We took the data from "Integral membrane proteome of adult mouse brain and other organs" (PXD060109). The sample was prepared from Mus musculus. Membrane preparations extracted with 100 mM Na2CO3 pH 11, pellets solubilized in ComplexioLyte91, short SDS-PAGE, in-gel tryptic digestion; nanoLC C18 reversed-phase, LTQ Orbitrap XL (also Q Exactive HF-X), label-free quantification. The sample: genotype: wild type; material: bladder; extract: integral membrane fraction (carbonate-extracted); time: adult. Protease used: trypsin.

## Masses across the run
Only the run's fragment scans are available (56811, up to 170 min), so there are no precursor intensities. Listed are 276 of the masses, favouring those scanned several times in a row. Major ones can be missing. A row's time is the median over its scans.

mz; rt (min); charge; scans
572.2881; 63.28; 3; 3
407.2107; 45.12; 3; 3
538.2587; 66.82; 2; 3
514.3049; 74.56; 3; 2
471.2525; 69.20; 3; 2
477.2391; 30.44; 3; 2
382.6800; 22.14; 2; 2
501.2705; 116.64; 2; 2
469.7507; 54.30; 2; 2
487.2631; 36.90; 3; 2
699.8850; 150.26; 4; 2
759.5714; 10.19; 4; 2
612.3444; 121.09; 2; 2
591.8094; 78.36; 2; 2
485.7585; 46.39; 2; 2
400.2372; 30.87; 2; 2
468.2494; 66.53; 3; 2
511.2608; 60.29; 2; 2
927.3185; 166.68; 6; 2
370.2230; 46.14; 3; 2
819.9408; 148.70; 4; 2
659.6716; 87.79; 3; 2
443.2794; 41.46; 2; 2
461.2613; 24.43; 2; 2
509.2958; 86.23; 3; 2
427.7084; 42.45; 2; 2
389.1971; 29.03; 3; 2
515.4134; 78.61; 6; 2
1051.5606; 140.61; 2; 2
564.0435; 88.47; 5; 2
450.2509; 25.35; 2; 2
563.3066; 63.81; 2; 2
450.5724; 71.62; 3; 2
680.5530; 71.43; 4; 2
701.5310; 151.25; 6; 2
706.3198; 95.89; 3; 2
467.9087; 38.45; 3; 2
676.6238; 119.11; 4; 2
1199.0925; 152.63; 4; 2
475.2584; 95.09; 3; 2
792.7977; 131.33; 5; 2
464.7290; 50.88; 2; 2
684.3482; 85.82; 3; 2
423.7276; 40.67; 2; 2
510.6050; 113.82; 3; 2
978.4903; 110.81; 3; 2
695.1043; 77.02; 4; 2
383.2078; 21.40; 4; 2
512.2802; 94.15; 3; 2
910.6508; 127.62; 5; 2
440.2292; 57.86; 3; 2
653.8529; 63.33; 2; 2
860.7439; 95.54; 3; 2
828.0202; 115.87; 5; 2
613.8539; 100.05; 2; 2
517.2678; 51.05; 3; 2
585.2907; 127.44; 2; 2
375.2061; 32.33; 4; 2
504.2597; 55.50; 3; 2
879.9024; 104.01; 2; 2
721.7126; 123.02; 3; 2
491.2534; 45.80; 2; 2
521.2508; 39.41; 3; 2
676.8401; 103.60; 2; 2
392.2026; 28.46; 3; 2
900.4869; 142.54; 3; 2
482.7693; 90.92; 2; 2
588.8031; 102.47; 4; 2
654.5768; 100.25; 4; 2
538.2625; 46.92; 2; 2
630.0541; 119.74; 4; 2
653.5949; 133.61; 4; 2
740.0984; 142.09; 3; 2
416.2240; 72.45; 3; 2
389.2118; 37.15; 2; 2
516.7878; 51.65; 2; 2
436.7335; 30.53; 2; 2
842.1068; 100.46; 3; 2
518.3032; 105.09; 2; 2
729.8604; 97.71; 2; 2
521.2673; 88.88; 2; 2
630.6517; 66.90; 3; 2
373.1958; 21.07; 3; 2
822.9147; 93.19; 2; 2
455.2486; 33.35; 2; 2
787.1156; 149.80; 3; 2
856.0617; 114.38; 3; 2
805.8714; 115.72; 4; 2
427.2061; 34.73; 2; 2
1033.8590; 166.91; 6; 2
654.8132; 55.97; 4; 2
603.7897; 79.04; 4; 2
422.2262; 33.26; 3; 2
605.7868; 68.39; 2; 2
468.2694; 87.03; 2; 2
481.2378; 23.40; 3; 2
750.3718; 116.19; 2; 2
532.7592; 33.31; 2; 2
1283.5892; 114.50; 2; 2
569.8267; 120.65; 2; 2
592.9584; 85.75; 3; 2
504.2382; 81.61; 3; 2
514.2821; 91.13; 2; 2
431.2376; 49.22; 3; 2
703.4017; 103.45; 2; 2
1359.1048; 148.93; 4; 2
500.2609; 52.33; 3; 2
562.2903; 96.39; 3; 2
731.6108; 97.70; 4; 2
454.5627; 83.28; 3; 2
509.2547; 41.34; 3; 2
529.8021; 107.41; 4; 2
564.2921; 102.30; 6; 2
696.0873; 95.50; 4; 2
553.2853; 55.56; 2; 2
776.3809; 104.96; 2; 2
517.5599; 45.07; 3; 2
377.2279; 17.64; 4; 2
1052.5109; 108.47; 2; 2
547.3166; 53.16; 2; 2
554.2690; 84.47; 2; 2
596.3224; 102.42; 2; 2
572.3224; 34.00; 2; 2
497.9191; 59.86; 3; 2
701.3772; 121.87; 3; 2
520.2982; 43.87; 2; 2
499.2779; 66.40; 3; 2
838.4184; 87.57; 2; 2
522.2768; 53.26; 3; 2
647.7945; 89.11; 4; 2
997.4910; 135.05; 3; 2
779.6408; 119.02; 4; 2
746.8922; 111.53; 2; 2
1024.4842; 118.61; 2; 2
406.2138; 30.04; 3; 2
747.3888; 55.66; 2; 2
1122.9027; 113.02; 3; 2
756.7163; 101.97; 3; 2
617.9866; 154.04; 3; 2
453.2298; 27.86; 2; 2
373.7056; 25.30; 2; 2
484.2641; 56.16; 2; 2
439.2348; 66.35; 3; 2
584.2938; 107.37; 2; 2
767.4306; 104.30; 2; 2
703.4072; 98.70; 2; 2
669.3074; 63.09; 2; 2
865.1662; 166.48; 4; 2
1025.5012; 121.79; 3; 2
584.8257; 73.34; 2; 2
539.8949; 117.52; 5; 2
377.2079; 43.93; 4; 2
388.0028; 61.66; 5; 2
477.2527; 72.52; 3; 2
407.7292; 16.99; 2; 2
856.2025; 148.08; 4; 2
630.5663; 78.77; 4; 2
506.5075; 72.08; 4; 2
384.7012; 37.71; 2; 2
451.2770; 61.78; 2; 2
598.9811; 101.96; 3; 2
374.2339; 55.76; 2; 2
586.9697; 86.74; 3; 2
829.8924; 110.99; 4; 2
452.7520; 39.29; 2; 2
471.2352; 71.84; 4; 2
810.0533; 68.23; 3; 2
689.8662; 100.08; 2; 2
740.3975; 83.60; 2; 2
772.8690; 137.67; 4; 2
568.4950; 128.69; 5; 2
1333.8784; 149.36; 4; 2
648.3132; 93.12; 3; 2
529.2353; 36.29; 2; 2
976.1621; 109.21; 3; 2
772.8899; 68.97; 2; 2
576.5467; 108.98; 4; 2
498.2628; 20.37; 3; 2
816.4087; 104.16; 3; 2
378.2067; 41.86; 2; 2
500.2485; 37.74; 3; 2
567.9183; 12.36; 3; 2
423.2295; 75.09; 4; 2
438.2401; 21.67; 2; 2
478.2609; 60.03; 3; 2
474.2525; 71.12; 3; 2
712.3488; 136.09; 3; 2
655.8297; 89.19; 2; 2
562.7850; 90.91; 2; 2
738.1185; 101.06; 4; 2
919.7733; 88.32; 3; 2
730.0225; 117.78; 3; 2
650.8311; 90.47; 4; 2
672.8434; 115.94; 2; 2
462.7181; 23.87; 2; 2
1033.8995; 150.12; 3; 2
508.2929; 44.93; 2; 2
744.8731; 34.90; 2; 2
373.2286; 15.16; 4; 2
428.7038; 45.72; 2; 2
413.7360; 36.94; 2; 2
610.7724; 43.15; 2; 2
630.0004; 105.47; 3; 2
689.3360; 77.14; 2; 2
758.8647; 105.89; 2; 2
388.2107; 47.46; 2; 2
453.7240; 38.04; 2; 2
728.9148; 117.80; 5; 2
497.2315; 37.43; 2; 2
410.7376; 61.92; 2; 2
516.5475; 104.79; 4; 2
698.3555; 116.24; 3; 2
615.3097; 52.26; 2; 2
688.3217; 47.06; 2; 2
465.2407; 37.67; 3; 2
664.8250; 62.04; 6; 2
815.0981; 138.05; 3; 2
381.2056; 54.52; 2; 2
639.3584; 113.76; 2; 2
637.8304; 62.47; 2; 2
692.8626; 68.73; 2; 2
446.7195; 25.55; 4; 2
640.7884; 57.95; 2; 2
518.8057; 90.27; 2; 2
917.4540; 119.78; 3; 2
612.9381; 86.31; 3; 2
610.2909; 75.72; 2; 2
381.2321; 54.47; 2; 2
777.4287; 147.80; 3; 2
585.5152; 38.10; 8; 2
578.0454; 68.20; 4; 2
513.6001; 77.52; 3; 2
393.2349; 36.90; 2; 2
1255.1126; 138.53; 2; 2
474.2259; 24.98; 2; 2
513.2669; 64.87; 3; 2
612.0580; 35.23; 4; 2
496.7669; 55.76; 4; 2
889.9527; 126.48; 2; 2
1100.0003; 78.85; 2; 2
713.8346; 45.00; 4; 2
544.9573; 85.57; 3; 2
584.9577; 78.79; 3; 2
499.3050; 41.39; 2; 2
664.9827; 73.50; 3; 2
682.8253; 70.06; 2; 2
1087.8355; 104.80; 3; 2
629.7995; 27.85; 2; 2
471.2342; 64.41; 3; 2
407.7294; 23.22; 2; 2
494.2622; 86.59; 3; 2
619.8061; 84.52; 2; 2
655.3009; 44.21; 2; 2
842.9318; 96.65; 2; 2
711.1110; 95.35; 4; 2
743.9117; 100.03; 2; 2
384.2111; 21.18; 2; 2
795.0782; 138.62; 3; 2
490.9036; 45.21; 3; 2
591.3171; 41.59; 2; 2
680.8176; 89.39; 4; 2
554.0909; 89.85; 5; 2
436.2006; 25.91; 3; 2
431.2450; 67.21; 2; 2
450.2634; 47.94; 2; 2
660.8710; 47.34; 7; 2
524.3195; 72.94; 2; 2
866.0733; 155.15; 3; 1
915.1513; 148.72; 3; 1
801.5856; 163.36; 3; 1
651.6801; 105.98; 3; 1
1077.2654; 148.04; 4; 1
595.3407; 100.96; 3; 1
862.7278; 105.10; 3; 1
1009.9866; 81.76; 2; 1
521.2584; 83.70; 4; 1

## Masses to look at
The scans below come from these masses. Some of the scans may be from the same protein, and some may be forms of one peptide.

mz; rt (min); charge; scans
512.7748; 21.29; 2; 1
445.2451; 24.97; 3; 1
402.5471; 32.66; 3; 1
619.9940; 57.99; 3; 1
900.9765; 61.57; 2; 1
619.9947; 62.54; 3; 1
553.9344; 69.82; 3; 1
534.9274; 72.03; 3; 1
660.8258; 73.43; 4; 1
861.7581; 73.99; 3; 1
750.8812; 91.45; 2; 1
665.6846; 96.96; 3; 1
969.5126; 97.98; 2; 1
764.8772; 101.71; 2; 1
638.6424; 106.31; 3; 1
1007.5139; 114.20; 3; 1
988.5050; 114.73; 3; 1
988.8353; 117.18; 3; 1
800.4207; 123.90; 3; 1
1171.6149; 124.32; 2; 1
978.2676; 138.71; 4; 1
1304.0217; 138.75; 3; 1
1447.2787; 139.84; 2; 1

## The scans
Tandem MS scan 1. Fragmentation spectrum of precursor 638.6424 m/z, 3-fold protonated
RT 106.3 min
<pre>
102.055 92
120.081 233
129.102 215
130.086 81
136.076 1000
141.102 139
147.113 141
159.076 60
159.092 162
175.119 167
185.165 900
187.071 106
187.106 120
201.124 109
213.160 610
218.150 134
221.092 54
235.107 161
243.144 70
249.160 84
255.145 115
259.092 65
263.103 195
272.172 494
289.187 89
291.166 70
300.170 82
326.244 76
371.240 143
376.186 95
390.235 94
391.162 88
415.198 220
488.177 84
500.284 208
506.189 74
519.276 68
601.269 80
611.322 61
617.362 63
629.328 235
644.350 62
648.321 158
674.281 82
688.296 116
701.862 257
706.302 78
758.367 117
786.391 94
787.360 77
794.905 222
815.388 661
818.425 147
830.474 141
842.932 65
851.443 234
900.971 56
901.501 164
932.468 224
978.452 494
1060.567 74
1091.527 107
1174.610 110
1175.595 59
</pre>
Hits:
* EGSYSISVLYGEEEVPR: near certain
From: Filamin-A (Flna, Q8BTM8)
Marked peaks:
m/z 102.06: a1
m/z 136.08: imm Y
m/z 159.08: a2
m/z 175.12: y1
m/z 187.07: b2
m/z 255.15: y2-NH3
m/z 272.17: y2
m/z 371.24: y3
m/z 500.28: y4
m/z 506.19: b5-H2O
m/z 611.32: y5-H2O
m/z 629.33: y5
m/z 706.30: b7-H2O
m/z 758.37: y6
m/z 815.39: y7
m/z 978.45: y8
m/z 1091.53: y9
Likely also present: LVLWDINKNGIEETAAK [z=3] - y1 147.11, b2 213.16, y2 218.15, y3 289.19, b3 326.24, y4 390.24, y5 519.28, y6 648.32, y8 818.43, y9 932.47, y10 1060.57, y11 1174.61

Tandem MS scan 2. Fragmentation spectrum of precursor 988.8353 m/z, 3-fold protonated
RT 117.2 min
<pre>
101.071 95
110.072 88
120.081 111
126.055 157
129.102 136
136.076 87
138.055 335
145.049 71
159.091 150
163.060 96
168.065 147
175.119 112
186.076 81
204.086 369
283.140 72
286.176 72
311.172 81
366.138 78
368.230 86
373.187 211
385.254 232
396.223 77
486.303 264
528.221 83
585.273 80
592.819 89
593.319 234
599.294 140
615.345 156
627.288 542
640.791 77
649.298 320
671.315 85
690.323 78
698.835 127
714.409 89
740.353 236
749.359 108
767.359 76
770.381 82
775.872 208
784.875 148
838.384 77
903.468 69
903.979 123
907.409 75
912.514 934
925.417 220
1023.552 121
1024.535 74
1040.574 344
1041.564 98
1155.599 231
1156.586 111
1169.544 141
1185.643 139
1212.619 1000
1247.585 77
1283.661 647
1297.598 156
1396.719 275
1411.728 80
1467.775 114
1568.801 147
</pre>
Hits:
* FGGEHVPNSPFQVTALAGDQPTVQ(+0.98)TPLR: near certain
From: Filamin-A (Flna, Q8BTM8)
Marked peaks:
m/z 101.07: imm Q
m/z 110.07: imm H
m/z 120.08: imm F
m/z 175.12: y1
m/z 286.18: int(TAL)
m/z 311.17: int(VPN)
m/z 368.23: y3-NH3
m/z 373.19: int(PFQ)
m/z 385.25: y3
m/z 486.30: y4
m/z 528.22: b5
m/z 585.27: b11++
m/z 599.29: a6
m/z 615.35: y5
m/z 627.29: b6
m/z 640.79: b12-NH3++
m/z 649.30: b12++
m/z 671.32: int(PNSPFQ)
m/z 690.32: b13-NH3++
m/z 698.84: b13++
m/z 714.41: y6
m/z 740.35: b14-H2O++
m/z 749.36: b14++
m/z 775.87: b15-H2O++
m/z 784.88: b15++
m/z 838.38: b8
m/z 907.41: b9-H2O
m/z 912.51: y8
m/z 925.42: b9
m/z 1023.55: y9-NH3
m/z 1040.57: y9
m/z 1155.60: y10
m/z 1169.54: b11
m/z 1212.62: y11
m/z 1283.66: y12
m/z 1297.60: b12
m/z 1467.78: y14

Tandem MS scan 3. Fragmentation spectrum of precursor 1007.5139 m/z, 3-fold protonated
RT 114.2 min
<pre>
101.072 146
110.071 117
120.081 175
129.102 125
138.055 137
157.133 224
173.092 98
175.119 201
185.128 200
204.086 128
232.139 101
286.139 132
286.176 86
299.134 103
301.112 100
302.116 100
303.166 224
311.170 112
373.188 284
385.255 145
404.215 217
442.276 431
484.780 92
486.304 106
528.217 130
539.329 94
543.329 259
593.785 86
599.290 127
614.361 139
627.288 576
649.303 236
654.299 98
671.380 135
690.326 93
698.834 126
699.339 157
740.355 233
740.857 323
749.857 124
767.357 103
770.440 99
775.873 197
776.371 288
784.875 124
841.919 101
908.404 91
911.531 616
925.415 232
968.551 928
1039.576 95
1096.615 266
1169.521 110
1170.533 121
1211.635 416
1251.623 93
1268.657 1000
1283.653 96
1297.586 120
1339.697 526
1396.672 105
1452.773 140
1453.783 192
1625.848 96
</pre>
Hits: no reliable match

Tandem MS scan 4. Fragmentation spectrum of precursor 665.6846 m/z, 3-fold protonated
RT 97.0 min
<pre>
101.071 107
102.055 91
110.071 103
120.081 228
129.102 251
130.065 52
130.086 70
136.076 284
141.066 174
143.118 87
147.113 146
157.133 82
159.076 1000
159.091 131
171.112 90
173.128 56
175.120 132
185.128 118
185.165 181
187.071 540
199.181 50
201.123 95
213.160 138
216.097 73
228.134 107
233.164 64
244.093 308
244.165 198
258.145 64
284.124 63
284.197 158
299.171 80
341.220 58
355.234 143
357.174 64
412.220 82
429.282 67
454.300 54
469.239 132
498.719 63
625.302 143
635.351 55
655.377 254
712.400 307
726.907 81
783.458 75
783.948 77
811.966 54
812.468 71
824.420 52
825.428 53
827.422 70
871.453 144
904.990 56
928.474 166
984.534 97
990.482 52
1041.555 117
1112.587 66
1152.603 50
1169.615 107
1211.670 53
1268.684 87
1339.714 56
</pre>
Hits:
* DAGEGLLAVQITD(+57.02)PEGKPK: long shot
* DAGEGLLAVQITDPE(+57.02)GKPK: long shot
* DAGEGLLAVQITDPEGK(+57.02)PK: long shot
The doubt is over which residue is modified.
From: Filamin-A (Flna, Q8BTM8), if the peptide is right
Marked peaks (top candidate):
m/z 101.07: imm Q
m/z 102.06: imm E
m/z 129.10: y1-H2O
m/z 130.09: y1-NH3
m/z 143.12: int(GL-CO)
m/z 147.11: y1
m/z 157.13: int(LA-CO)
m/z 159.08: a2
m/z 171.11: int(GL)
m/z 185.13: int(LA)
m/z 187.07: b2
m/z 216.10: a3
m/z 228.13: int(VQ)
m/z 244.09: b3
m/z 244.17: y2
m/z 284.12: int(PEG)
m/z 284.20: int(GLL)
m/z 299.17: int(AVQ)
m/z 341.22: int(VQI)
m/z 355.23: y3-NH3
m/z 357.17: int(GEGL)
m/z 412.22: int(PEGK)
m/z 429.28: y4
m/z 655.38: y6
m/z 726.91: y13++
m/z 811.97: y15++
m/z 812.47: y15++ M+1
m/z 827.42: y7
m/z 904.99: y17++
m/z 928.47: y8
m/z 1041.56: y9
m/z 1169.62: y10
m/z 1268.68: y11
m/z 1339.71: y12

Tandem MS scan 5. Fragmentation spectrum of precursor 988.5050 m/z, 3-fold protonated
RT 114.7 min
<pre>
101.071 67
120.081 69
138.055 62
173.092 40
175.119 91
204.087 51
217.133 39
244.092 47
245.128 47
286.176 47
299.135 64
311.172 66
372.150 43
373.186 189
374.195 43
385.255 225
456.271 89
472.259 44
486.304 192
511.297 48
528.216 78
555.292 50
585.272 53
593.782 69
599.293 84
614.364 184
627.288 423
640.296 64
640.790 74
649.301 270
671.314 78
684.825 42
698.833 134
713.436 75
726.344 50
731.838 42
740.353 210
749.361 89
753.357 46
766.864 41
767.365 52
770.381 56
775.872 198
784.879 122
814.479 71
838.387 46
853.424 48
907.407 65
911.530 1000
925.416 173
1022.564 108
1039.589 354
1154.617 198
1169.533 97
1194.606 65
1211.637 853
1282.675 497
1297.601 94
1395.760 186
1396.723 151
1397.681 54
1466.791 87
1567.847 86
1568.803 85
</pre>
Compared with scan 2, this peptide measures about 0.99 Da lighter. Recurring here: that scan's b12, b12++, b13++, b14++, b15++, y1, y3 and y4. Moved by the same mass: that scan's y5 to 614.36, y8 to 911.53, y9 to 1039.59, y10 to 1154.62, y11 to 1211.64.
Hits:
* FGGEHVPNSPFQVTALAGDQPTVQTPLR: near certain
From: Filamin-A (Flna, Q8BTM8)
Marked peaks:
m/z 101.07: imm Q
m/z 120.08: imm F
m/z 173.09: int(TA)
m/z 175.12: y1
m/z 217.13: int(PF-CO)
m/z 244.09: int(DQ)
m/z 245.13: int(PF)
m/z 286.18: int(TAL)
m/z 299.14: int(PNS)
m/z 311.17: int(VPN)
m/z 372.15: int(AGDQ)
m/z 373.19: int(PFQ)
m/z 385.26: y3
m/z 456.27: y8++
m/z 472.26: int(PFQV)
m/z 486.30: y4
m/z 511.30: y9-H2O++
m/z 528.22: b5
m/z 585.27: b11++
m/z 599.29: a6
m/z 614.36: y5
m/z 627.29: b6
m/z 640.30: b12-H2O++
m/z 640.79: b12-NH3++
m/z 649.30: b12++
m/z 671.31: int(PNSPFQ)
m/z 698.83: b13++
m/z 713.44: y6
m/z 740.35: b14-H2O++
m/z 749.36: b14++
m/z 775.87: b15-H2O++
m/z 784.88: b15++
m/z 814.48: y7
m/z 838.39: b8
m/z 907.41: b9-H2O
m/z 911.53: y8
m/z 925.42: b9
m/z 1022.56: y9-NH3
m/z 1039.59: y9
m/z 1154.62: y10
m/z 1169.53: b11
m/z 1194.61: y11-NH3
m/z 1211.64: y11
m/z 1282.68: y12
m/z 1297.60: b12
m/z 1395.76: y13
m/z 1466.79: y14
m/z 1567.85: y15

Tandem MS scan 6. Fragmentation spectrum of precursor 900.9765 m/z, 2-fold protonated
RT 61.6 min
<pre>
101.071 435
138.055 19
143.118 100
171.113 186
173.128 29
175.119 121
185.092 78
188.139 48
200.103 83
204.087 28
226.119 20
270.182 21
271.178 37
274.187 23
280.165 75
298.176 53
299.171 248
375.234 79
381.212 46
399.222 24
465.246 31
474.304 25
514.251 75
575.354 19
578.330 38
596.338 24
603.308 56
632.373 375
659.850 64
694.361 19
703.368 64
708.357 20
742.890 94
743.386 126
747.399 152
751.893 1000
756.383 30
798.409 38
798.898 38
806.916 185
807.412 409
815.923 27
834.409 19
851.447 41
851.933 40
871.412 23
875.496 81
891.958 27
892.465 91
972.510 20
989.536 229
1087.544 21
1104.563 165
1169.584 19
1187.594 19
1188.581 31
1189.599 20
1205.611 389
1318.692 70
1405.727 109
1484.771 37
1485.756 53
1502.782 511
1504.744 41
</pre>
Hits:
* VAQPSITDNKDGTVTVR: near certain
From: Filamin-A (Flna, Q8BTM8)
Marked peaks:
m/z 101.07: imm Q
m/z 143.12: a2
m/z 171.11: b2
m/z 175.12: y1
m/z 185.09: int(PS)
m/z 200.10: int(AQ)
m/z 226.12: int(QP)
m/z 271.18: a3
m/z 274.19: y2
m/z 280.17: int(PSI-H2O)
m/z 298.18: int(PSI)
m/z 299.17: b3
m/z 375.23: y3
m/z 399.22: int(PSIT)
m/z 465.25: b5-H2O
m/z 474.30: y4
m/z 514.25: int(PSITD)
m/z 575.35: y5
m/z 578.33: b6-H2O
m/z 596.34: b6
m/z 603.31: y11++
m/z 632.37: y6
m/z 659.85: y12++
m/z 694.36: y13-H2O++
m/z 703.37: y13++
m/z 742.89: y14-H2O++
m/z 743.39: y14-NH3++
m/z 747.40: y7
m/z 751.89: y14++
m/z 806.92: y15-H2O++
m/z 807.41: y15-NH3++
m/z 815.92: y15++
m/z 851.45: y16++
m/z 875.50: y8
m/z 892.47: precursor-NH3++
m/z 972.51: y9-NH3
m/z 989.54: y9
m/z 1087.54: y10-NH3
m/z 1104.56: y10
m/z 1169.58: b11
m/z 1187.59: y11-H2O
m/z 1188.58: y11-NH3
m/z 1205.61: y11
m/z 1318.69: y12
m/z 1405.73: y13
m/z 1484.77: y14-H2O
m/z 1485.76: y14-NH3
m/z 1502.78: y14

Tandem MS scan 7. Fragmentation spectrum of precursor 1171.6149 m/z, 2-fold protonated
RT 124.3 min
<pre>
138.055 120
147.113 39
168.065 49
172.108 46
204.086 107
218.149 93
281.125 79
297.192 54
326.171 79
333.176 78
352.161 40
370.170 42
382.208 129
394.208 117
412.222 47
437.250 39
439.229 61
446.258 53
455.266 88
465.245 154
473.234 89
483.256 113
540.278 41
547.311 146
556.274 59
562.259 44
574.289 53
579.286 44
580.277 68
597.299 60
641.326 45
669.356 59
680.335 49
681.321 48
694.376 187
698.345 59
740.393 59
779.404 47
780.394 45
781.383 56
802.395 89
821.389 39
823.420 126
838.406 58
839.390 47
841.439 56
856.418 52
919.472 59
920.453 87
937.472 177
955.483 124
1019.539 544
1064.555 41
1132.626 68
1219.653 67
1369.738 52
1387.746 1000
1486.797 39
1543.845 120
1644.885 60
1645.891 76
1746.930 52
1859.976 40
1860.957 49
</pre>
Hits:
* ASGPGLNTTGVPASLPVEFTIDAK: near certain
From: Filamin-A (Flna, Q8BTM8)
Marked peaks:
m/z 147.11: y1
m/z 218.15: y2
m/z 326.17: int(PVE)
m/z 333.18: y3
m/z 352.16: b5-H2O
m/z 370.17: b5
m/z 382.21: int(PGLN)
m/z 446.26: y4
m/z 465.25: b6-H2O
m/z 483.26: b6
m/z 547.31: y5
m/z 574.29: int(PVEFT)
m/z 579.29: b7-H2O
m/z 580.28: b7-NH3
m/z 597.30: b7
m/z 680.34: b8-H2O
m/z 681.32: b8-NH3
m/z 694.38: y6
m/z 698.35: b8
m/z 781.38: b9-H2O
m/z 823.42: y7
m/z 838.41: b10-H2O
m/z 839.39: b10-NH3
m/z 856.42: b10
m/z 937.47: b11-H2O
m/z 955.48: b11
m/z 1019.54: y9
m/z 1132.63: y10
m/z 1219.65: y11
m/z 1369.74: y13-H2O
m/z 1387.75: y13
m/z 1543.85: y15
m/z 1644.89: y16
m/z 1645.89: y16 M+1
m/z 1859.98: y18

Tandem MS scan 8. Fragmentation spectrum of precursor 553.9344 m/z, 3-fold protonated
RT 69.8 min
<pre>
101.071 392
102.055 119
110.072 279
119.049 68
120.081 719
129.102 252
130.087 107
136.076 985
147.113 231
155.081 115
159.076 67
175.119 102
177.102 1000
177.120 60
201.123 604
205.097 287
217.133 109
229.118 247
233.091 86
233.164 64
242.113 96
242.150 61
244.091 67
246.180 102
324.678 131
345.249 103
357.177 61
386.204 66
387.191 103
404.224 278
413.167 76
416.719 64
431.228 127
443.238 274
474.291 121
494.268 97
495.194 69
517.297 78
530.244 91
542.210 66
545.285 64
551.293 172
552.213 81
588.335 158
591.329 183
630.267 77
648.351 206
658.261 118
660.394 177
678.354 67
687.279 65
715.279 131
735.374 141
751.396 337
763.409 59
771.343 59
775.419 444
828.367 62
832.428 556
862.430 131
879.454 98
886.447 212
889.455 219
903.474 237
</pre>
Hits:
* (+57.02)-YNDQHIPGSPFTAR: toss-up
* YNDQH(+57.02)IPGSPFTAR: long shot
* YND(+57.02)QHIPGSPFTAR: long shot
The doubt is over which residue is modified.
From: Filamin-A (Flna, Q8BTM8), if the peptide is right
Marked peaks (top candidate):
m/z 101.07: imm Q
m/z 110.07: imm H
m/z 120.08: imm F
m/z 136.08: imm Y
m/z 175.12: y1
m/z 242.11: int(PGS)
m/z 416.72: y8++
m/z 494.27: y4
m/z 495.19: int(NDQH)
m/z 591.33: y5
m/z 678.35: y6
m/z 687.28: a5
m/z 715.28: b5
m/z 735.37: y7
m/z 828.37: b6
m/z 832.43: y8

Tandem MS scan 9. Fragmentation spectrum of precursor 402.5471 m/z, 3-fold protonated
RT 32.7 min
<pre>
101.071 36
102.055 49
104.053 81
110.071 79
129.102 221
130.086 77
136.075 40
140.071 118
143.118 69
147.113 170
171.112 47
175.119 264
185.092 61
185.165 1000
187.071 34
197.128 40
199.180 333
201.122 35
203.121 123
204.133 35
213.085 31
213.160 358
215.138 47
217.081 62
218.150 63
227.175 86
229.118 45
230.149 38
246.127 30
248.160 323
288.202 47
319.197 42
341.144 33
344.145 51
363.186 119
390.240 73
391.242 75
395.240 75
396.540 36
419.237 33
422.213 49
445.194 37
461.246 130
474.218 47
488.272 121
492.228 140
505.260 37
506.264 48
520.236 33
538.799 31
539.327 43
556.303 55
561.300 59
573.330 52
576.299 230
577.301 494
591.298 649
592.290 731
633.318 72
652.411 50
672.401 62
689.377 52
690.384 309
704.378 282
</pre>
Hits:
* ETGEHLVH(+57.02)VK: toss-up
From: Filamin-A (Flna, Q8BTM8), if the peptide is right
Marked peaks:
m/z 102.06: a1
m/z 110.07: imm H
m/z 129.10: y1-H2O
m/z 130.09: y1-NH3
m/z 147.11: y1
m/z 213.09: b2-H2O
m/z 395.24: y6++
m/z 396.54: precursor-H2O+++
m/z 488.27: y8++
m/z 538.80: y9++
m/z 539.33: y4
m/z 652.41: y5

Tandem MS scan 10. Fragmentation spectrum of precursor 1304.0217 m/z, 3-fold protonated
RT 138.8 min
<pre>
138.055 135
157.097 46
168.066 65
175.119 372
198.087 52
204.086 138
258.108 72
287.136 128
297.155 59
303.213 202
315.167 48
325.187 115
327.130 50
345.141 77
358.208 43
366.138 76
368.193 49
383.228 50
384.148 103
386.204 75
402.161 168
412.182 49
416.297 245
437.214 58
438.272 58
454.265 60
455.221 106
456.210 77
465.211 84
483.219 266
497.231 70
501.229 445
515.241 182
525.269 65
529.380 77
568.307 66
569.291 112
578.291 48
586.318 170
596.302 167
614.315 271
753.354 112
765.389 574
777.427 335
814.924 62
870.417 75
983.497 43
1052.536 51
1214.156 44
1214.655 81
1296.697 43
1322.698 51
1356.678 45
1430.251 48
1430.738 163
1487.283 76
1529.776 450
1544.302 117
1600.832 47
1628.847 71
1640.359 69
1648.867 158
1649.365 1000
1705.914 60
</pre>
Hits:
* VGSAADIPINISETDLSLLTATVVPPSGREEPC(+47.98)LLKR: toss-up
From: Filamin-A (Flna, Q8BTM8), if the peptide is right
Marked peaks:
m/z 157.10: b2
m/z 175.12: y1
m/z 258.11: int(AAD)
m/z 287.14: int(GSAA)
m/z 297.16: b4-H2O
m/z 303.21: y2
m/z 315.17: b4
m/z 325.19: int(PIN)
m/z 345.14: int(SAAD)
m/z 358.21: a5
m/z 368.19: b5-H2O
m/z 386.20: b5
m/z 416.30: y3
m/z 438.27: int(IPIN)
m/z 483.22: b6-H2O
m/z 501.23: b6
m/z 529.38: y4
m/z 586.32: a7
m/z 596.30: y9++
m/z 614.32: b7
m/z 765.39: y13++
m/z 777.43: y6
m/z 814.92: y14++
m/z 1214.16: y22++
m/z 1214.66: y22++ M+1
m/z 1430.25: y26++
m/z 1529.78: y13
m/z 1628.85: y14
m/z 1640.36: y30-NH3++
m/z 1648.87: y30++

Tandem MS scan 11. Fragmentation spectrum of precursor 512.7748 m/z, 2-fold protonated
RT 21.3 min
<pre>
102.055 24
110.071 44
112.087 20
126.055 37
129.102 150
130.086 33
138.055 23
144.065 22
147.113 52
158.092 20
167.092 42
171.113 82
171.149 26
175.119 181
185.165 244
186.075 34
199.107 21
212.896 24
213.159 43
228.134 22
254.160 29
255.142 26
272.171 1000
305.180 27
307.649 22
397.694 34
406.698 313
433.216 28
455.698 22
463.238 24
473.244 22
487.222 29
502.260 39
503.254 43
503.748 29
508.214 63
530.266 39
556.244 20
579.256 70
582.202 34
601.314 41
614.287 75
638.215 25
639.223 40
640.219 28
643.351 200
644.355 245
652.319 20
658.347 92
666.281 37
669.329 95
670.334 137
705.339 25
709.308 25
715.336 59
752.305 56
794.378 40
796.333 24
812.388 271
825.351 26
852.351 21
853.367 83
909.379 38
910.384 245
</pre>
Hits:
* VLPTH(+57.02)DASK: toss-up
* VLPTHD(+57.02)ASK: long shot
The doubt is over which residue is modified.
From: Filamin-A (Flna, Q8BTM8), if the peptide is right
Marked peaks (top candidate):
m/z 110.07: imm H
m/z 129.10: y1-H2O
m/z 130.09: y1-NH3
m/z 147.11: y1
m/z 185.17: a2
m/z 213.16: b2
m/z 305.18: y3
m/z 307.65: y5++
m/z 397.69: y7-H2O++
m/z 406.70: y7++
m/z 463.24: y8++
m/z 508.21: int(PTH(+57.02)D)
m/z 614.29: y5
m/z 666.28: int(PTH(+57.02)DAS)
m/z 715.34: y6
m/z 794.38: y7-H2O
m/z 812.39: y7

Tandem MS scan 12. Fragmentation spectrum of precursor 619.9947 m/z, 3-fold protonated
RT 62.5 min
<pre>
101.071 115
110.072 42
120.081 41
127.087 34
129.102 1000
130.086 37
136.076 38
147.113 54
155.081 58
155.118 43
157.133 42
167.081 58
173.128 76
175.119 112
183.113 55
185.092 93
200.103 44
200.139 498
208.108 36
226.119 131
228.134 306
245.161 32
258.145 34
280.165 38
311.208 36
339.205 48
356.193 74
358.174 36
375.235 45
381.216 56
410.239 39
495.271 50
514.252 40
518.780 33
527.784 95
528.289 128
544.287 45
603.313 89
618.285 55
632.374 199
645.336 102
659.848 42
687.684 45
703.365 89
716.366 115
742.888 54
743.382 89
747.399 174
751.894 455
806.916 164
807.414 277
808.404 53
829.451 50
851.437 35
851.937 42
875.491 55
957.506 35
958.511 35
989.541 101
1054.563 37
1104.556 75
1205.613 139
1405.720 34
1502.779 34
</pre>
Relative to scan 6, this peptide measures about 57.02 Da heavier. Recurring here: that scan's y11, y11++, y12++, y13, y13++, y14, y14++ and y16++. Shifted by that mass: scan 6's b2 to 228.13, b3 to 356.19.
Hits:
* (+57.02)-VAQPSITDNKDGTVTVR: likely
From: Filamin-A (Flna, Q8BTM8), if the peptide is right
Marked peaks:
m/z 101.07: imm Q
m/z 129.10: a1
m/z 167.08: int(PS-H2O)
m/z 175.12: y1
m/z 185.09: int(PS)
m/z 200.10: int(AQ)
m/z 200.14: a2
m/z 226.12: int(QP)
m/z 228.13: b2
m/z 258.15: int(GTV)
m/z 356.19: b3
m/z 358.17: int(DNK)
m/z 375.24: y3
m/z 495.27: y9++
m/z 514.25: int(PSITD)
m/z 544.29: y15+++
m/z 603.31: y11++
m/z 632.37: y6
m/z 659.85: y12++
m/z 703.37: y13++
m/z 742.89: y14-H2O++
m/z 743.38: y14-NH3++
m/z 747.40: y7
m/z 751.89: y14++
m/z 806.92: y15-H2O++
m/z 807.41: y15-NH3++
m/z 851.44: y16++
m/z 851.94: y16++ M+1
m/z 875.49: y8
m/z 989.54: y9
m/z 1104.56: y10
m/z 1205.61: y11
m/z 1405.72: y13
m/z 1502.78: y14

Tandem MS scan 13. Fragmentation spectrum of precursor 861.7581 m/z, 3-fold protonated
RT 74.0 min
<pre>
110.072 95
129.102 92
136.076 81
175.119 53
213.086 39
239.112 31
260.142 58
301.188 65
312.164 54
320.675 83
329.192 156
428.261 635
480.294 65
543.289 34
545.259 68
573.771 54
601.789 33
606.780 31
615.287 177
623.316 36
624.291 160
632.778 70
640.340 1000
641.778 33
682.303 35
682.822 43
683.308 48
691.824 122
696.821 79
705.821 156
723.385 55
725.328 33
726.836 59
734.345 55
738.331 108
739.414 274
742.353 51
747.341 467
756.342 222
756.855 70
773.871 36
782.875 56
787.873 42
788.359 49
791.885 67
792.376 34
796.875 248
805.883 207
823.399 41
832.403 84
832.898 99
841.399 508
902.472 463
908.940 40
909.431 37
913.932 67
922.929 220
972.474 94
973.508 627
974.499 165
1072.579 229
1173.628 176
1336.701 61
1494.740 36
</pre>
Hits:
* KTHIQDNHDGTYTVAYVPDVPGR: near certain
From: Filamin-A (Flna, Q8BTM8)
Marked peaks:
m/z 110.07: imm H
m/z 136.08: imm Y
m/z 175.12: y1
m/z 213.09: int(PD)
m/z 239.11: int(TH)
m/z 312.16: y3-NH3
m/z 320.68: y6++
m/z 329.19: y3
m/z 428.26: y4
m/z 480.29: b4
m/z 543.29: y5
m/z 545.26: b9++
m/z 573.77: b10++
m/z 615.29: b11-H2O++
m/z 623.32: y6-NH3
m/z 624.29: b11++
m/z 640.34: y6
m/z 696.82: b12-H2O++
m/z 705.82: b12++
m/z 723.39: b6
m/z 739.41: y7
m/z 747.34: b13-H2O++
m/z 756.34: b13++
m/z 796.88: b14-H2O++
m/z 805.88: b14++
m/z 832.40: b15-H2O++
m/z 832.90: b15-NH3++
m/z 841.40: b15++
m/z 902.47: y8
m/z 913.93: b16-H2O++
m/z 922.93: b16++
m/z 972.47: b17++
m/z 973.51: y9
m/z 1072.58: y10
m/z 1173.63: y11
m/z 1336.70: y12
m/z 1494.74: y14

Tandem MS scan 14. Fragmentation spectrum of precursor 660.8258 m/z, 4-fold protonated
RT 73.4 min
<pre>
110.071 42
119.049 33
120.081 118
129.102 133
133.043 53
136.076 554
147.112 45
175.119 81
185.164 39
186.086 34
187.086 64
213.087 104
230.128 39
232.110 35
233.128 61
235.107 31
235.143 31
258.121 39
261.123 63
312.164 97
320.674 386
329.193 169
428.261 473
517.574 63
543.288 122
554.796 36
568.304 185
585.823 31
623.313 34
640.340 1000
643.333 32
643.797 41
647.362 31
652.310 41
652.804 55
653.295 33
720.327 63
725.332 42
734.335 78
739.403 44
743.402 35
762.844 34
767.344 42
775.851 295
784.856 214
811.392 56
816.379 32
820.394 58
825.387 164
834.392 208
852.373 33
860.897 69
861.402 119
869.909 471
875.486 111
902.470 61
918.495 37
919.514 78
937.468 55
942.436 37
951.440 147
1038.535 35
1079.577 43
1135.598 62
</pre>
Hits:
* KTHIQDNH(+57.02)DGTYTVAYVPDVPGR: long shot
* KTH(+57.02)IQDNHDGTYTVAYVPDVPGR: long shot
* KTHIQDNHD(+57.02)GTYTVAYVPDVPGR: long shot
The doubt is over which residue is modified.
From: Filamin-A (Flna, Q8BTM8), if the peptide is right
Marked peaks (top candidate):
m/z 110.07: imm H
m/z 136.08: imm Y
m/z 175.12: y1
m/z 213.09: int(PD)
m/z 235.11: int(AY)
m/z 312.16: y3-NH3
m/z 320.67: y6++
m/z 329.19: y3
m/z 428.26: y4
m/z 543.29: y5
m/z 623.31: y6-NH3
m/z 640.34: y6
m/z 643.80: b11-H2O++
m/z 652.80: b11++
m/z 725.33: b12-H2O++
m/z 734.34: b12++
m/z 739.40: y7
m/z 775.85: b13-H2O++
m/z 784.86: b13++
m/z 820.39: b7-NH3
m/z 825.39: b14-H2O++
m/z 834.39: b14++
m/z 860.90: b15-H2O++
m/z 861.40: b15-NH3++
m/z 869.91: b15++
m/z 902.47: y8
m/z 942.44: b16-H2O++
m/z 951.44: b16++

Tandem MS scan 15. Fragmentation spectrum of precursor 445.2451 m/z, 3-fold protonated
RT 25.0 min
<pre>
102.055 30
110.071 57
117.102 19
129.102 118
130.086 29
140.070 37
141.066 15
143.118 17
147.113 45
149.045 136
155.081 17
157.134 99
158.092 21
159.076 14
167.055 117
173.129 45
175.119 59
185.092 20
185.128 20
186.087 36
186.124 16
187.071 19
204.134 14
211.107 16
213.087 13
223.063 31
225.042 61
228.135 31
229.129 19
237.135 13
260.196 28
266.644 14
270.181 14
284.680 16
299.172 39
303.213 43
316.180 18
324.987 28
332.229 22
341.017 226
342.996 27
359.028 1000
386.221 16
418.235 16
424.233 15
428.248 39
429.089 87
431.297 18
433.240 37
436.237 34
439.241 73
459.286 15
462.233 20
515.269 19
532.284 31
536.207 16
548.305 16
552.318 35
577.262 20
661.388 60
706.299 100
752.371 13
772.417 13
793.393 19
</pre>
Hits:
* ETGEHLVHVK(+57.02)K: toss-up
From: Filamin-A (Flna, Q8BTM8), if the peptide is right
Marked peaks:
m/z 102.06: a1
m/z 110.07: imm H
m/z 129.10: y1-H2O
m/z 130.09: y1-NH3
m/z 147.11: y1
m/z 213.09: b2-H2O
m/z 284.68: y4++
m/z 332.23: y2
m/z 431.30: y3
m/z 439.24: precursor-H2O+++
m/z 459.29: y7++
m/z 536.21: b5-H2O
m/z 552.32: y9++

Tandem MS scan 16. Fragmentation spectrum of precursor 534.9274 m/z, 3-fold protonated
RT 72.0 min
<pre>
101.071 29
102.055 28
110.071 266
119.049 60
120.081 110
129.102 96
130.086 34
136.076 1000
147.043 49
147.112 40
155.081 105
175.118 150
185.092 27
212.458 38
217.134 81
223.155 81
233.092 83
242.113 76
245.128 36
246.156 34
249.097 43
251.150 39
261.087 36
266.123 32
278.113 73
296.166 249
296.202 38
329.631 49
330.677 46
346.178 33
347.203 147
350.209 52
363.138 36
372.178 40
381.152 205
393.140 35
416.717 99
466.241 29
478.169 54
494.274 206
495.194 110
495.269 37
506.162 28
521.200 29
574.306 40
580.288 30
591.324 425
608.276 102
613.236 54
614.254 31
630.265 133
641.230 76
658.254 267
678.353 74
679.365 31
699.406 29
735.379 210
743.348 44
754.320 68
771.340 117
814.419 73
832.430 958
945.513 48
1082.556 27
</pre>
Hits:
* YNDQHIPGSPFTAR: near certain
From: Filamin-A (Flna, Q8BTM8)
Marked peaks:
m/z 101.07: imm Q
m/z 110.07: imm H
m/z 120.08: imm F
m/z 136.08: imm Y
m/z 155.08: int(PG)
m/z 175.12: y1
m/z 185.09: int(SP)
m/z 217.13: int(PF-CO)
m/z 223.16: int(HI-CO)
m/z 242.11: int(PGS)
m/z 245.13: int(PF)
m/z 246.16: y2
m/z 251.15: int(HI)
m/z 261.09: b2-NH3
m/z 266.12: int(QH)
m/z 278.11: b2
m/z 296.17: y5++
m/z 329.63: b5++
m/z 330.68: y6-H2O++
m/z 346.18: int(PFT)
m/z 347.20: y3
m/z 381.15: int(DQH)
m/z 393.14: b3
m/z 416.72: y8++
m/z 494.27: y4
m/z 495.19: int(NDQH)
m/z 521.20: b4
m/z 574.31: y5-NH3
m/z 591.32: y5
m/z 630.27: a5
m/z 641.23: b5-NH3
m/z 658.25: b5
m/z 678.35: y6
m/z 735.38: y7
m/z 743.35: a6
m/z 754.32: b6-NH3
m/z 771.34: b6
m/z 814.42: y8-H2O
m/z 832.43: y8
m/z 945.51: y9

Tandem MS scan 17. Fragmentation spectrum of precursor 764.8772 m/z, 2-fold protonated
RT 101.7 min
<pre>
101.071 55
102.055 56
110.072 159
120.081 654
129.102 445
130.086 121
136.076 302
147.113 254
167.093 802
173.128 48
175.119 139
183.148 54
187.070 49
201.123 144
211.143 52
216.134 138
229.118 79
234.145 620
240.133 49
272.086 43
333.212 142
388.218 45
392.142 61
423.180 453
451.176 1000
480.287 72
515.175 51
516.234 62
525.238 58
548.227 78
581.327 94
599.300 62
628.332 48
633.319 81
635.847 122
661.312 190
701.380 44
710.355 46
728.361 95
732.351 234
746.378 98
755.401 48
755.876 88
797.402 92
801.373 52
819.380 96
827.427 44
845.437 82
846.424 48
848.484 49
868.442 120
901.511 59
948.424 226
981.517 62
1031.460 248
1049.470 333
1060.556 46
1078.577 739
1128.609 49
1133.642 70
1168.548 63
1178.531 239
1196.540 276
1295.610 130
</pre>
Hits:
* (+27.99)-DAGEGGLSLAIEGPSK: likely
From: Filamin-A (Flna, Q8BTM8), if the peptide is right
Marked peaks:
m/z 102.06: imm E
m/z 129.10: y1-H2O
m/z 130.09: y1-NH3
m/z 147.11: y1
m/z 187.07: a2
m/z 216.13: y2-H2O
m/z 234.15: y2
m/z 272.09: b3
m/z 388.22: y4
m/z 515.18: b6
m/z 701.38: y7
m/z 755.88: precursor-H2O++
m/z 901.51: y9
m/z 1128.61: y12
m/z 1295.61: b14

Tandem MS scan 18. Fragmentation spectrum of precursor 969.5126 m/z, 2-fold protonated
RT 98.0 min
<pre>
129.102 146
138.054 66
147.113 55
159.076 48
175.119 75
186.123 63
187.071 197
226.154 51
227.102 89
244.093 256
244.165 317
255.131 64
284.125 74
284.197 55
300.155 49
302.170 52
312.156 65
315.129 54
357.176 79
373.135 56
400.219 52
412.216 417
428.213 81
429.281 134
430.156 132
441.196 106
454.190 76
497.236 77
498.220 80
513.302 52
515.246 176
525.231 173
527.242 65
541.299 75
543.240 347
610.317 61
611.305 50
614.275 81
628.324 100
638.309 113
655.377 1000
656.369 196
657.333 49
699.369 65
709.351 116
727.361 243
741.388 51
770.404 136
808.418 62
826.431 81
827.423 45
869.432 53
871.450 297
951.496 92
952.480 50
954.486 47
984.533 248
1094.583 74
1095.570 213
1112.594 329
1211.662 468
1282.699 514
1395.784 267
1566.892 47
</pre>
Hits:
* DAGEGLLAVQITDPEGKPK: near certain
From: Filamin-A (Flna, Q8BTM8)
Marked peaks:
m/z 129.10: y1-H2O
m/z 147.11: y1
m/z 159.08: a2
m/z 186.12: int(GK)
m/z 187.07: b2
m/z 226.15: y2-H2O
m/z 227.10: int(PE)
m/z 244.09: b3
m/z 244.17: y2
m/z 284.13: int(PEG)
m/z 284.20: int(GLL)
m/z 300.16: int(EGL)
m/z 315.13: int(AGEG)
m/z 357.18: int(GEGL)
m/z 373.14: b4
m/z 412.22: int(PEGK)
m/z 429.28: y4
m/z 430.16: b5
m/z 515.25: a6
m/z 525.23: b6-H2O
m/z 541.30: y5-NH3
m/z 543.24: b6
m/z 638.31: b7-H2O
m/z 655.38: y6
m/z 699.37: a8
m/z 709.35: b8-H2O
m/z 727.36: b8
m/z 770.40: y7
m/z 808.42: b9-H2O
m/z 826.43: b9
m/z 871.45: y8
m/z 954.49: b10
m/z 984.53: y9
m/z 1094.58: y10-H2O
m/z 1095.57: y10-NH3
m/z 1112.59: y10
m/z 1211.66: y11
m/z 1282.70: y12
m/z 1395.78: y13

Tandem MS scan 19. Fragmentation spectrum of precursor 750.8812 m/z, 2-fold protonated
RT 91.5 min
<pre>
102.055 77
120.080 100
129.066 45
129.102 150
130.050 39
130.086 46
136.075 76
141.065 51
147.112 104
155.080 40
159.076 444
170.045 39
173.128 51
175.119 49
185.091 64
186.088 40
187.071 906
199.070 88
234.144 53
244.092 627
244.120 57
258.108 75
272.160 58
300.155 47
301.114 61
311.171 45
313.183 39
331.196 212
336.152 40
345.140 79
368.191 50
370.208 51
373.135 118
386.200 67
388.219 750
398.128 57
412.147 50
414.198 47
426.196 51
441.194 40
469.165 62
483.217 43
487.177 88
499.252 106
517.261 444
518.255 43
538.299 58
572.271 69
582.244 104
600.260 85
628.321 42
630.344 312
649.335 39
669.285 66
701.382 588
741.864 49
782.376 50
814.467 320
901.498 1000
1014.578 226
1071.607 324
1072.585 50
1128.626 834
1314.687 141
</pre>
Hits:
* DAGEGGLSLAIEGPSK: near certain
From: Filamin-A (Flna, Q8BTM8)
Marked peaks:
m/z 102.06: imm E
m/z 129.07: int(AG)
m/z 129.10: y1-H2O
m/z 130.09: y1-NH3
m/z 147.11: y1
m/z 155.08: int(GP)
m/z 159.08: a2
m/z 185.09: int(PS)
m/z 187.07: b2
m/z 234.14: y2
m/z 244.09: b3
m/z 258.11: int(AGE)
m/z 272.16: int(SLA)
m/z 300.16: int(IEG)
m/z 301.11: int(GEGG)
m/z 313.18: y3-H2O
m/z 331.20: y3
m/z 345.14: a4
m/z 370.21: y4-H2O
m/z 373.14: b4
m/z 388.22: y4
m/z 412.15: b5-H2O
m/z 469.17: b6-H2O
m/z 487.18: b6
m/z 499.25: y5-H2O
m/z 517.26: y5
m/z 572.27: a7
m/z 600.26: b7
m/z 630.34: y6
m/z 649.34: y14-NH3++
m/z 669.29: b8-H2O
m/z 701.38: y7
m/z 814.47: y8
m/z 901.50: y9
m/z 1014.58: y10
m/z 1071.61: y11
m/z 1128.63: y12
m/z 1314.69: y14

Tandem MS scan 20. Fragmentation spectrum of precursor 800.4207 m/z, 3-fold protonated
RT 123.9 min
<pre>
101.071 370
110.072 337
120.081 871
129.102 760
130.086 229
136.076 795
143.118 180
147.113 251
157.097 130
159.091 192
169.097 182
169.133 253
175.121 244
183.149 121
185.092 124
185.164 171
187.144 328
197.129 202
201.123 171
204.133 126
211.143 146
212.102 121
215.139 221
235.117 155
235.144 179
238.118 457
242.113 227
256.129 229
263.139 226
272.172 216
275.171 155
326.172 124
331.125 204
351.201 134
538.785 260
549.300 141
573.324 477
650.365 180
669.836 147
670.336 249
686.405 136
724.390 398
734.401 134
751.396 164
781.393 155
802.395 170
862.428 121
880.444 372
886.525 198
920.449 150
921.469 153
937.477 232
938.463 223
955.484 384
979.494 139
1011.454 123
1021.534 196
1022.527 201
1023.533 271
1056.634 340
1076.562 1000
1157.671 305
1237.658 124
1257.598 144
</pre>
Hits:
* ASGPGLNTTGVPASLPVEFTID(+57.02)AK: long shot
From: Filamin-A (Flna, Q8BTM8), if the peptide is right
Marked peaks:
m/z 120.08: imm F
m/z 129.10: y1-H2O
m/z 130.09: y1-NH3
m/z 147.11: y1
m/z 201.12: y2-NH3
m/z 212.10: int(GPG)
m/z 238.12: int(PAS-H2O)
m/z 242.11: int(SGP)
m/z 256.13: int(PAS)
m/z 326.17: int(PVE)
m/z 538.79: y9++
m/z 751.40: y6
m/z 862.43: y7-H2O
m/z 880.44: y7
m/z 937.48: b11-H2O
m/z 938.46: b11-NH3
m/z 955.48: b11
m/z 1076.56: y9

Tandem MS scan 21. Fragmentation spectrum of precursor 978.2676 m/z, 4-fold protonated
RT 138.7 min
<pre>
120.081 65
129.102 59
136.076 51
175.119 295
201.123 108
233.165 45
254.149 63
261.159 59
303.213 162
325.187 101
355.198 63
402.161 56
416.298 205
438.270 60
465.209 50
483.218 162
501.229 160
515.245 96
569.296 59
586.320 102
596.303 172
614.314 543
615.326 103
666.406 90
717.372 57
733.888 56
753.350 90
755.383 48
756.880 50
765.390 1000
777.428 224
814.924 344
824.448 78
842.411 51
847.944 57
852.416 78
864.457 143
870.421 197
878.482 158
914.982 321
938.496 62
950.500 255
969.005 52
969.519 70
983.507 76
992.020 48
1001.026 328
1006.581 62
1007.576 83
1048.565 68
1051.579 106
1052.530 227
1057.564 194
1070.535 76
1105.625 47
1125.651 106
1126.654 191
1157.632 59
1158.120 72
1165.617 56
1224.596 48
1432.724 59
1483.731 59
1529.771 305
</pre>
Hits:
* VGSAADIPINISETDLSLLTATVVPPSGREEPC(+47.98)LLKR: very likely
From: Filamin-A (Flna, Q8BTM8)
Marked peaks:
m/z 129.10: a2
m/z 175.12: y1
m/z 201.12: int(IS)
m/z 303.21: y2
m/z 325.19: int(PIN)
m/z 416.30: y3
m/z 438.27: int(IPIN)
m/z 483.22: b6-H2O
m/z 501.23: b6
m/z 586.32: a7
m/z 614.31: b7
m/z 756.88: y13-NH3++
m/z 765.39: y13++
m/z 777.43: y6
m/z 814.92: y14++
m/z 824.45: b9
m/z 864.46: y15++
m/z 914.98: y16++
m/z 938.50: b10
m/z 950.50: y17++
m/z 992.02: y18-H2O++
m/z 1001.03: y18++
m/z 1048.57: y19-H2O++
m/z 1051.58: b11
m/z 1057.56: y19++
m/z 1157.63: y21++
m/z 1432.72: y12
m/z 1483.73: b15
m/z 1529.77: y13

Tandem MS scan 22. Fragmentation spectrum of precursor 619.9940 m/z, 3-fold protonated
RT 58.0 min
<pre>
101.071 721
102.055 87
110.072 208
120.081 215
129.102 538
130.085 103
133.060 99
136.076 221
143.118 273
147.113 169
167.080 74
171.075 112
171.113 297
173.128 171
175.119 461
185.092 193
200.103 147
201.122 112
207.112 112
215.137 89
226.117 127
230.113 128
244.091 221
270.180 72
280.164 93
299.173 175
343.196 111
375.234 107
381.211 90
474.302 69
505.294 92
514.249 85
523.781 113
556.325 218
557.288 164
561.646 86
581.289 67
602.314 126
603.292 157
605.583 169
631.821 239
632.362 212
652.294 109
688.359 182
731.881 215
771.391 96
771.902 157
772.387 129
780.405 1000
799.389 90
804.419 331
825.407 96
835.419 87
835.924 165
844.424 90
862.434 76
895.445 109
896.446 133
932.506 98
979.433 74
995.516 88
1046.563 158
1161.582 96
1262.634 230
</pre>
Compared with scan 6, this peptide measures about 57.02 Da heavier. Shared peaks include that scan's b2, b3, y1, y3, y4 and y6. Shifted by that mass: that scan's y7 to 804.42, y8 to 932.51, y9 to 1046.56, y10 to 1161.58, y11 to 1262.63.
Hits:
* VAQPSITDNKD(+57.02)GTVTVR: likely
From: Filamin-A (Flna, Q8BTM8), if the peptide is right
Marked peaks:
m/z 101.07: imm Q
m/z 143.12: a2
m/z 167.08: int(PS-H2O)
m/z 171.11: b2
m/z 173.13: int(SI-CO)
m/z 175.12: y1
m/z 185.09: int(PS)
m/z 200.10: int(AQ)
m/z 201.12: int(SI)
m/z 215.14: int(IT)
m/z 226.12: int(QP)
m/z 299.17: b3
m/z 375.23: y3
m/z 474.30: y4
m/z 514.25: int(PSITD)
m/z 523.78: y9++
m/z 581.29: y10++
m/z 631.82: y11++
m/z 632.36: y6
m/z 688.36: y12++
m/z 731.88: y13++
m/z 771.39: y14-H2O++
m/z 771.90: y14-NH3++
m/z 780.41: y14++
m/z 804.42: y7
m/z 835.42: y15-H2O++
m/z 835.92: y15-NH3++
m/z 844.42: y15++
m/z 932.51: y8
m/z 1046.56: y9
m/z 1161.58: y10
m/z 1262.63: y11

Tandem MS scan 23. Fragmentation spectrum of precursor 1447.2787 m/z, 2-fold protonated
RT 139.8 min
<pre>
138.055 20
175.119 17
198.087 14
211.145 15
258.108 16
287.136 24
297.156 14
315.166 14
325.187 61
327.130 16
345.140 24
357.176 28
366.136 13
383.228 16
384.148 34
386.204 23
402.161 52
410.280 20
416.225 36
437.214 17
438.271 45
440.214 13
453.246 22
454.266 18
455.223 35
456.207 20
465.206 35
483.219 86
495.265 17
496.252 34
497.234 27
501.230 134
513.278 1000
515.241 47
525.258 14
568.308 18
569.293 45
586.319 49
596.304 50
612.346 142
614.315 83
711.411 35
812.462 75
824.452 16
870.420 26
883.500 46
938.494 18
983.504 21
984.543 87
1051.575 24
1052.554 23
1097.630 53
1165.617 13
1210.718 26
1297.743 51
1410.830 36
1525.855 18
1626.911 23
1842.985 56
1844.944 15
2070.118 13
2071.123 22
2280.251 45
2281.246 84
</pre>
Relative to scan 21, this peptide measures about 1016.50 Da lighter. The peaks in common include that scan's b6, b7, b9, b10, b11 and y1. Shifted by that mass: that scan's y12 to 416.23 (y4 here), y13 to 513.28 (y5 here).
Hits:
* VGSAADIPINISETDLSLLTATVVPPSGR: near certain
From: Filamin-A (Flna, Q8BTM8)
Marked peaks:
m/z 175.12: y1
m/z 211.15: int(IP)
m/z 258.11: int(AAD)
m/z 287.14: int(GSAA)
m/z 297.16: b4-H2O
m/z 315.17: b4
m/z 325.19: int(PIN)
m/z 345.14: int(SAAD)
m/z 386.20: b5
m/z 416.23: y4
m/z 438.27: int(IPIN)
m/z 483.22: b6-H2O
m/z 495.27: y5-H2O
m/z 496.25: y5-NH3
m/z 501.23: b6
m/z 513.28: y5
m/z 586.32: a7
m/z 596.30: b7-H2O
m/z 612.35: y6
m/z 614.32: b7
m/z 711.41: y7
m/z 812.46: y8
m/z 824.45: b9
m/z 883.50: y9
m/z 938.49: b10
m/z 984.54: y10
m/z 1051.58: b11
m/z 1097.63: y11
m/z 1210.72: y12
m/z 1297.74: y13
m/z 1410.83: y14
m/z 1525.86: y15
m/z 1626.91: y16
m/z 1842.99: y18
m/z 2070.12: y20
m/z 2071.12: y20 M+1
m/z 2280.25: y22
m/z 2281.25: y22 M+1

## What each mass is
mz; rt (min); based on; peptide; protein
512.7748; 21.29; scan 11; VLPTH(+57.02)DASK (uncertain); Flna, if the peptide is right
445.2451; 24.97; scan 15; ETGEHLVHVK(+57.02)K (only a guess); Flna, if the peptide is right
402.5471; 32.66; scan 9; ETGEHLVH(+57.02)VK (only a guess); Flna, if the peptide is right
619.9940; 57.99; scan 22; VAQPSITDNKD(+57.02)GTVTVR (uncertain); Flna, if the peptide is right
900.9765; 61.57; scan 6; VAQPSITDNKDGTVTVR; Flna
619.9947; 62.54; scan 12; (+57.02)-VAQPSITDNKDGTVTVR (uncertain); Flna, if the peptide is right
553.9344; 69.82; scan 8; (+57.02)-YNDQHIPGSPFTAR (only a guess); Flna, if the peptide is right
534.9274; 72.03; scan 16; YNDQHIPGSPFTAR; Flna
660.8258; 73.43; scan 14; KTHIQDNH(+57.02)DGTYTVAYVPDVPGR (only a guess); Flna, if the peptide is right
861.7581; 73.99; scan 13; KTHIQDNHDGTYTVAYVPDVPGR; Flna
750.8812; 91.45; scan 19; DAGEGGLSLAIEGPSK; Flna
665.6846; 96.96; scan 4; DAGEGLLAVQITD(+57.02)PEGKPK (only a guess); Flna, if the peptide is right
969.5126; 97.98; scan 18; DAGEGLLAVQITDPEGKPK; Flna
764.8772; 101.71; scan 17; (+27.99)-DAGEGGLSLAIEGPSK (uncertain); Flna, if the peptide is right
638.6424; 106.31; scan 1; EGSYSISVLYGEEEVPR; Flna
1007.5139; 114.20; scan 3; unassigned; -
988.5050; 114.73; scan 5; FGGEHVPNSPFQVTALAGDQPTVQTPLR; Flna
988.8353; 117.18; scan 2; FGGEHVPNSPFQVTALAGDQPTVQ(+0.98)TPLR; Flna
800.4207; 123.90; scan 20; ASGPGLNTTGVPASLPVEFTID(+57.02)AK (only a guess); Flna, if the peptide is right
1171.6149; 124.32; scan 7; ASGPGLNTTGVPASLPVEFTIDAK; Flna
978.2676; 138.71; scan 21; VGSAADIPINISETDLSLLTATVVPPSGREEPC(+47.98)LLKR; Flna
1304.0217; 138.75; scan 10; VGSAADIPINISETDLSLLTATVVPPSGREEPC(+47.98)LLKR (only a guess); Flna, if the peptide is right
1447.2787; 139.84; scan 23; VGSAADIPINISETDLSLLTATVVPPSGR; Flna

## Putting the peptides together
- Scans 1, 2, 5, 6, 7, 13, 16, 18, 19, 21 and 23: 10 peptides of Filamin-A (Flna, Q8BTM8). These scans cover residues 1516-1532, 1550-1615, 1726-1753, 1815-1831, 1892-1907, 1938-1951 and 1965-2001 of its 2647 residues. Scans 4, 8, 9, 10, 11, 12, 14, 15, 17, 20 and 22 may belong here too.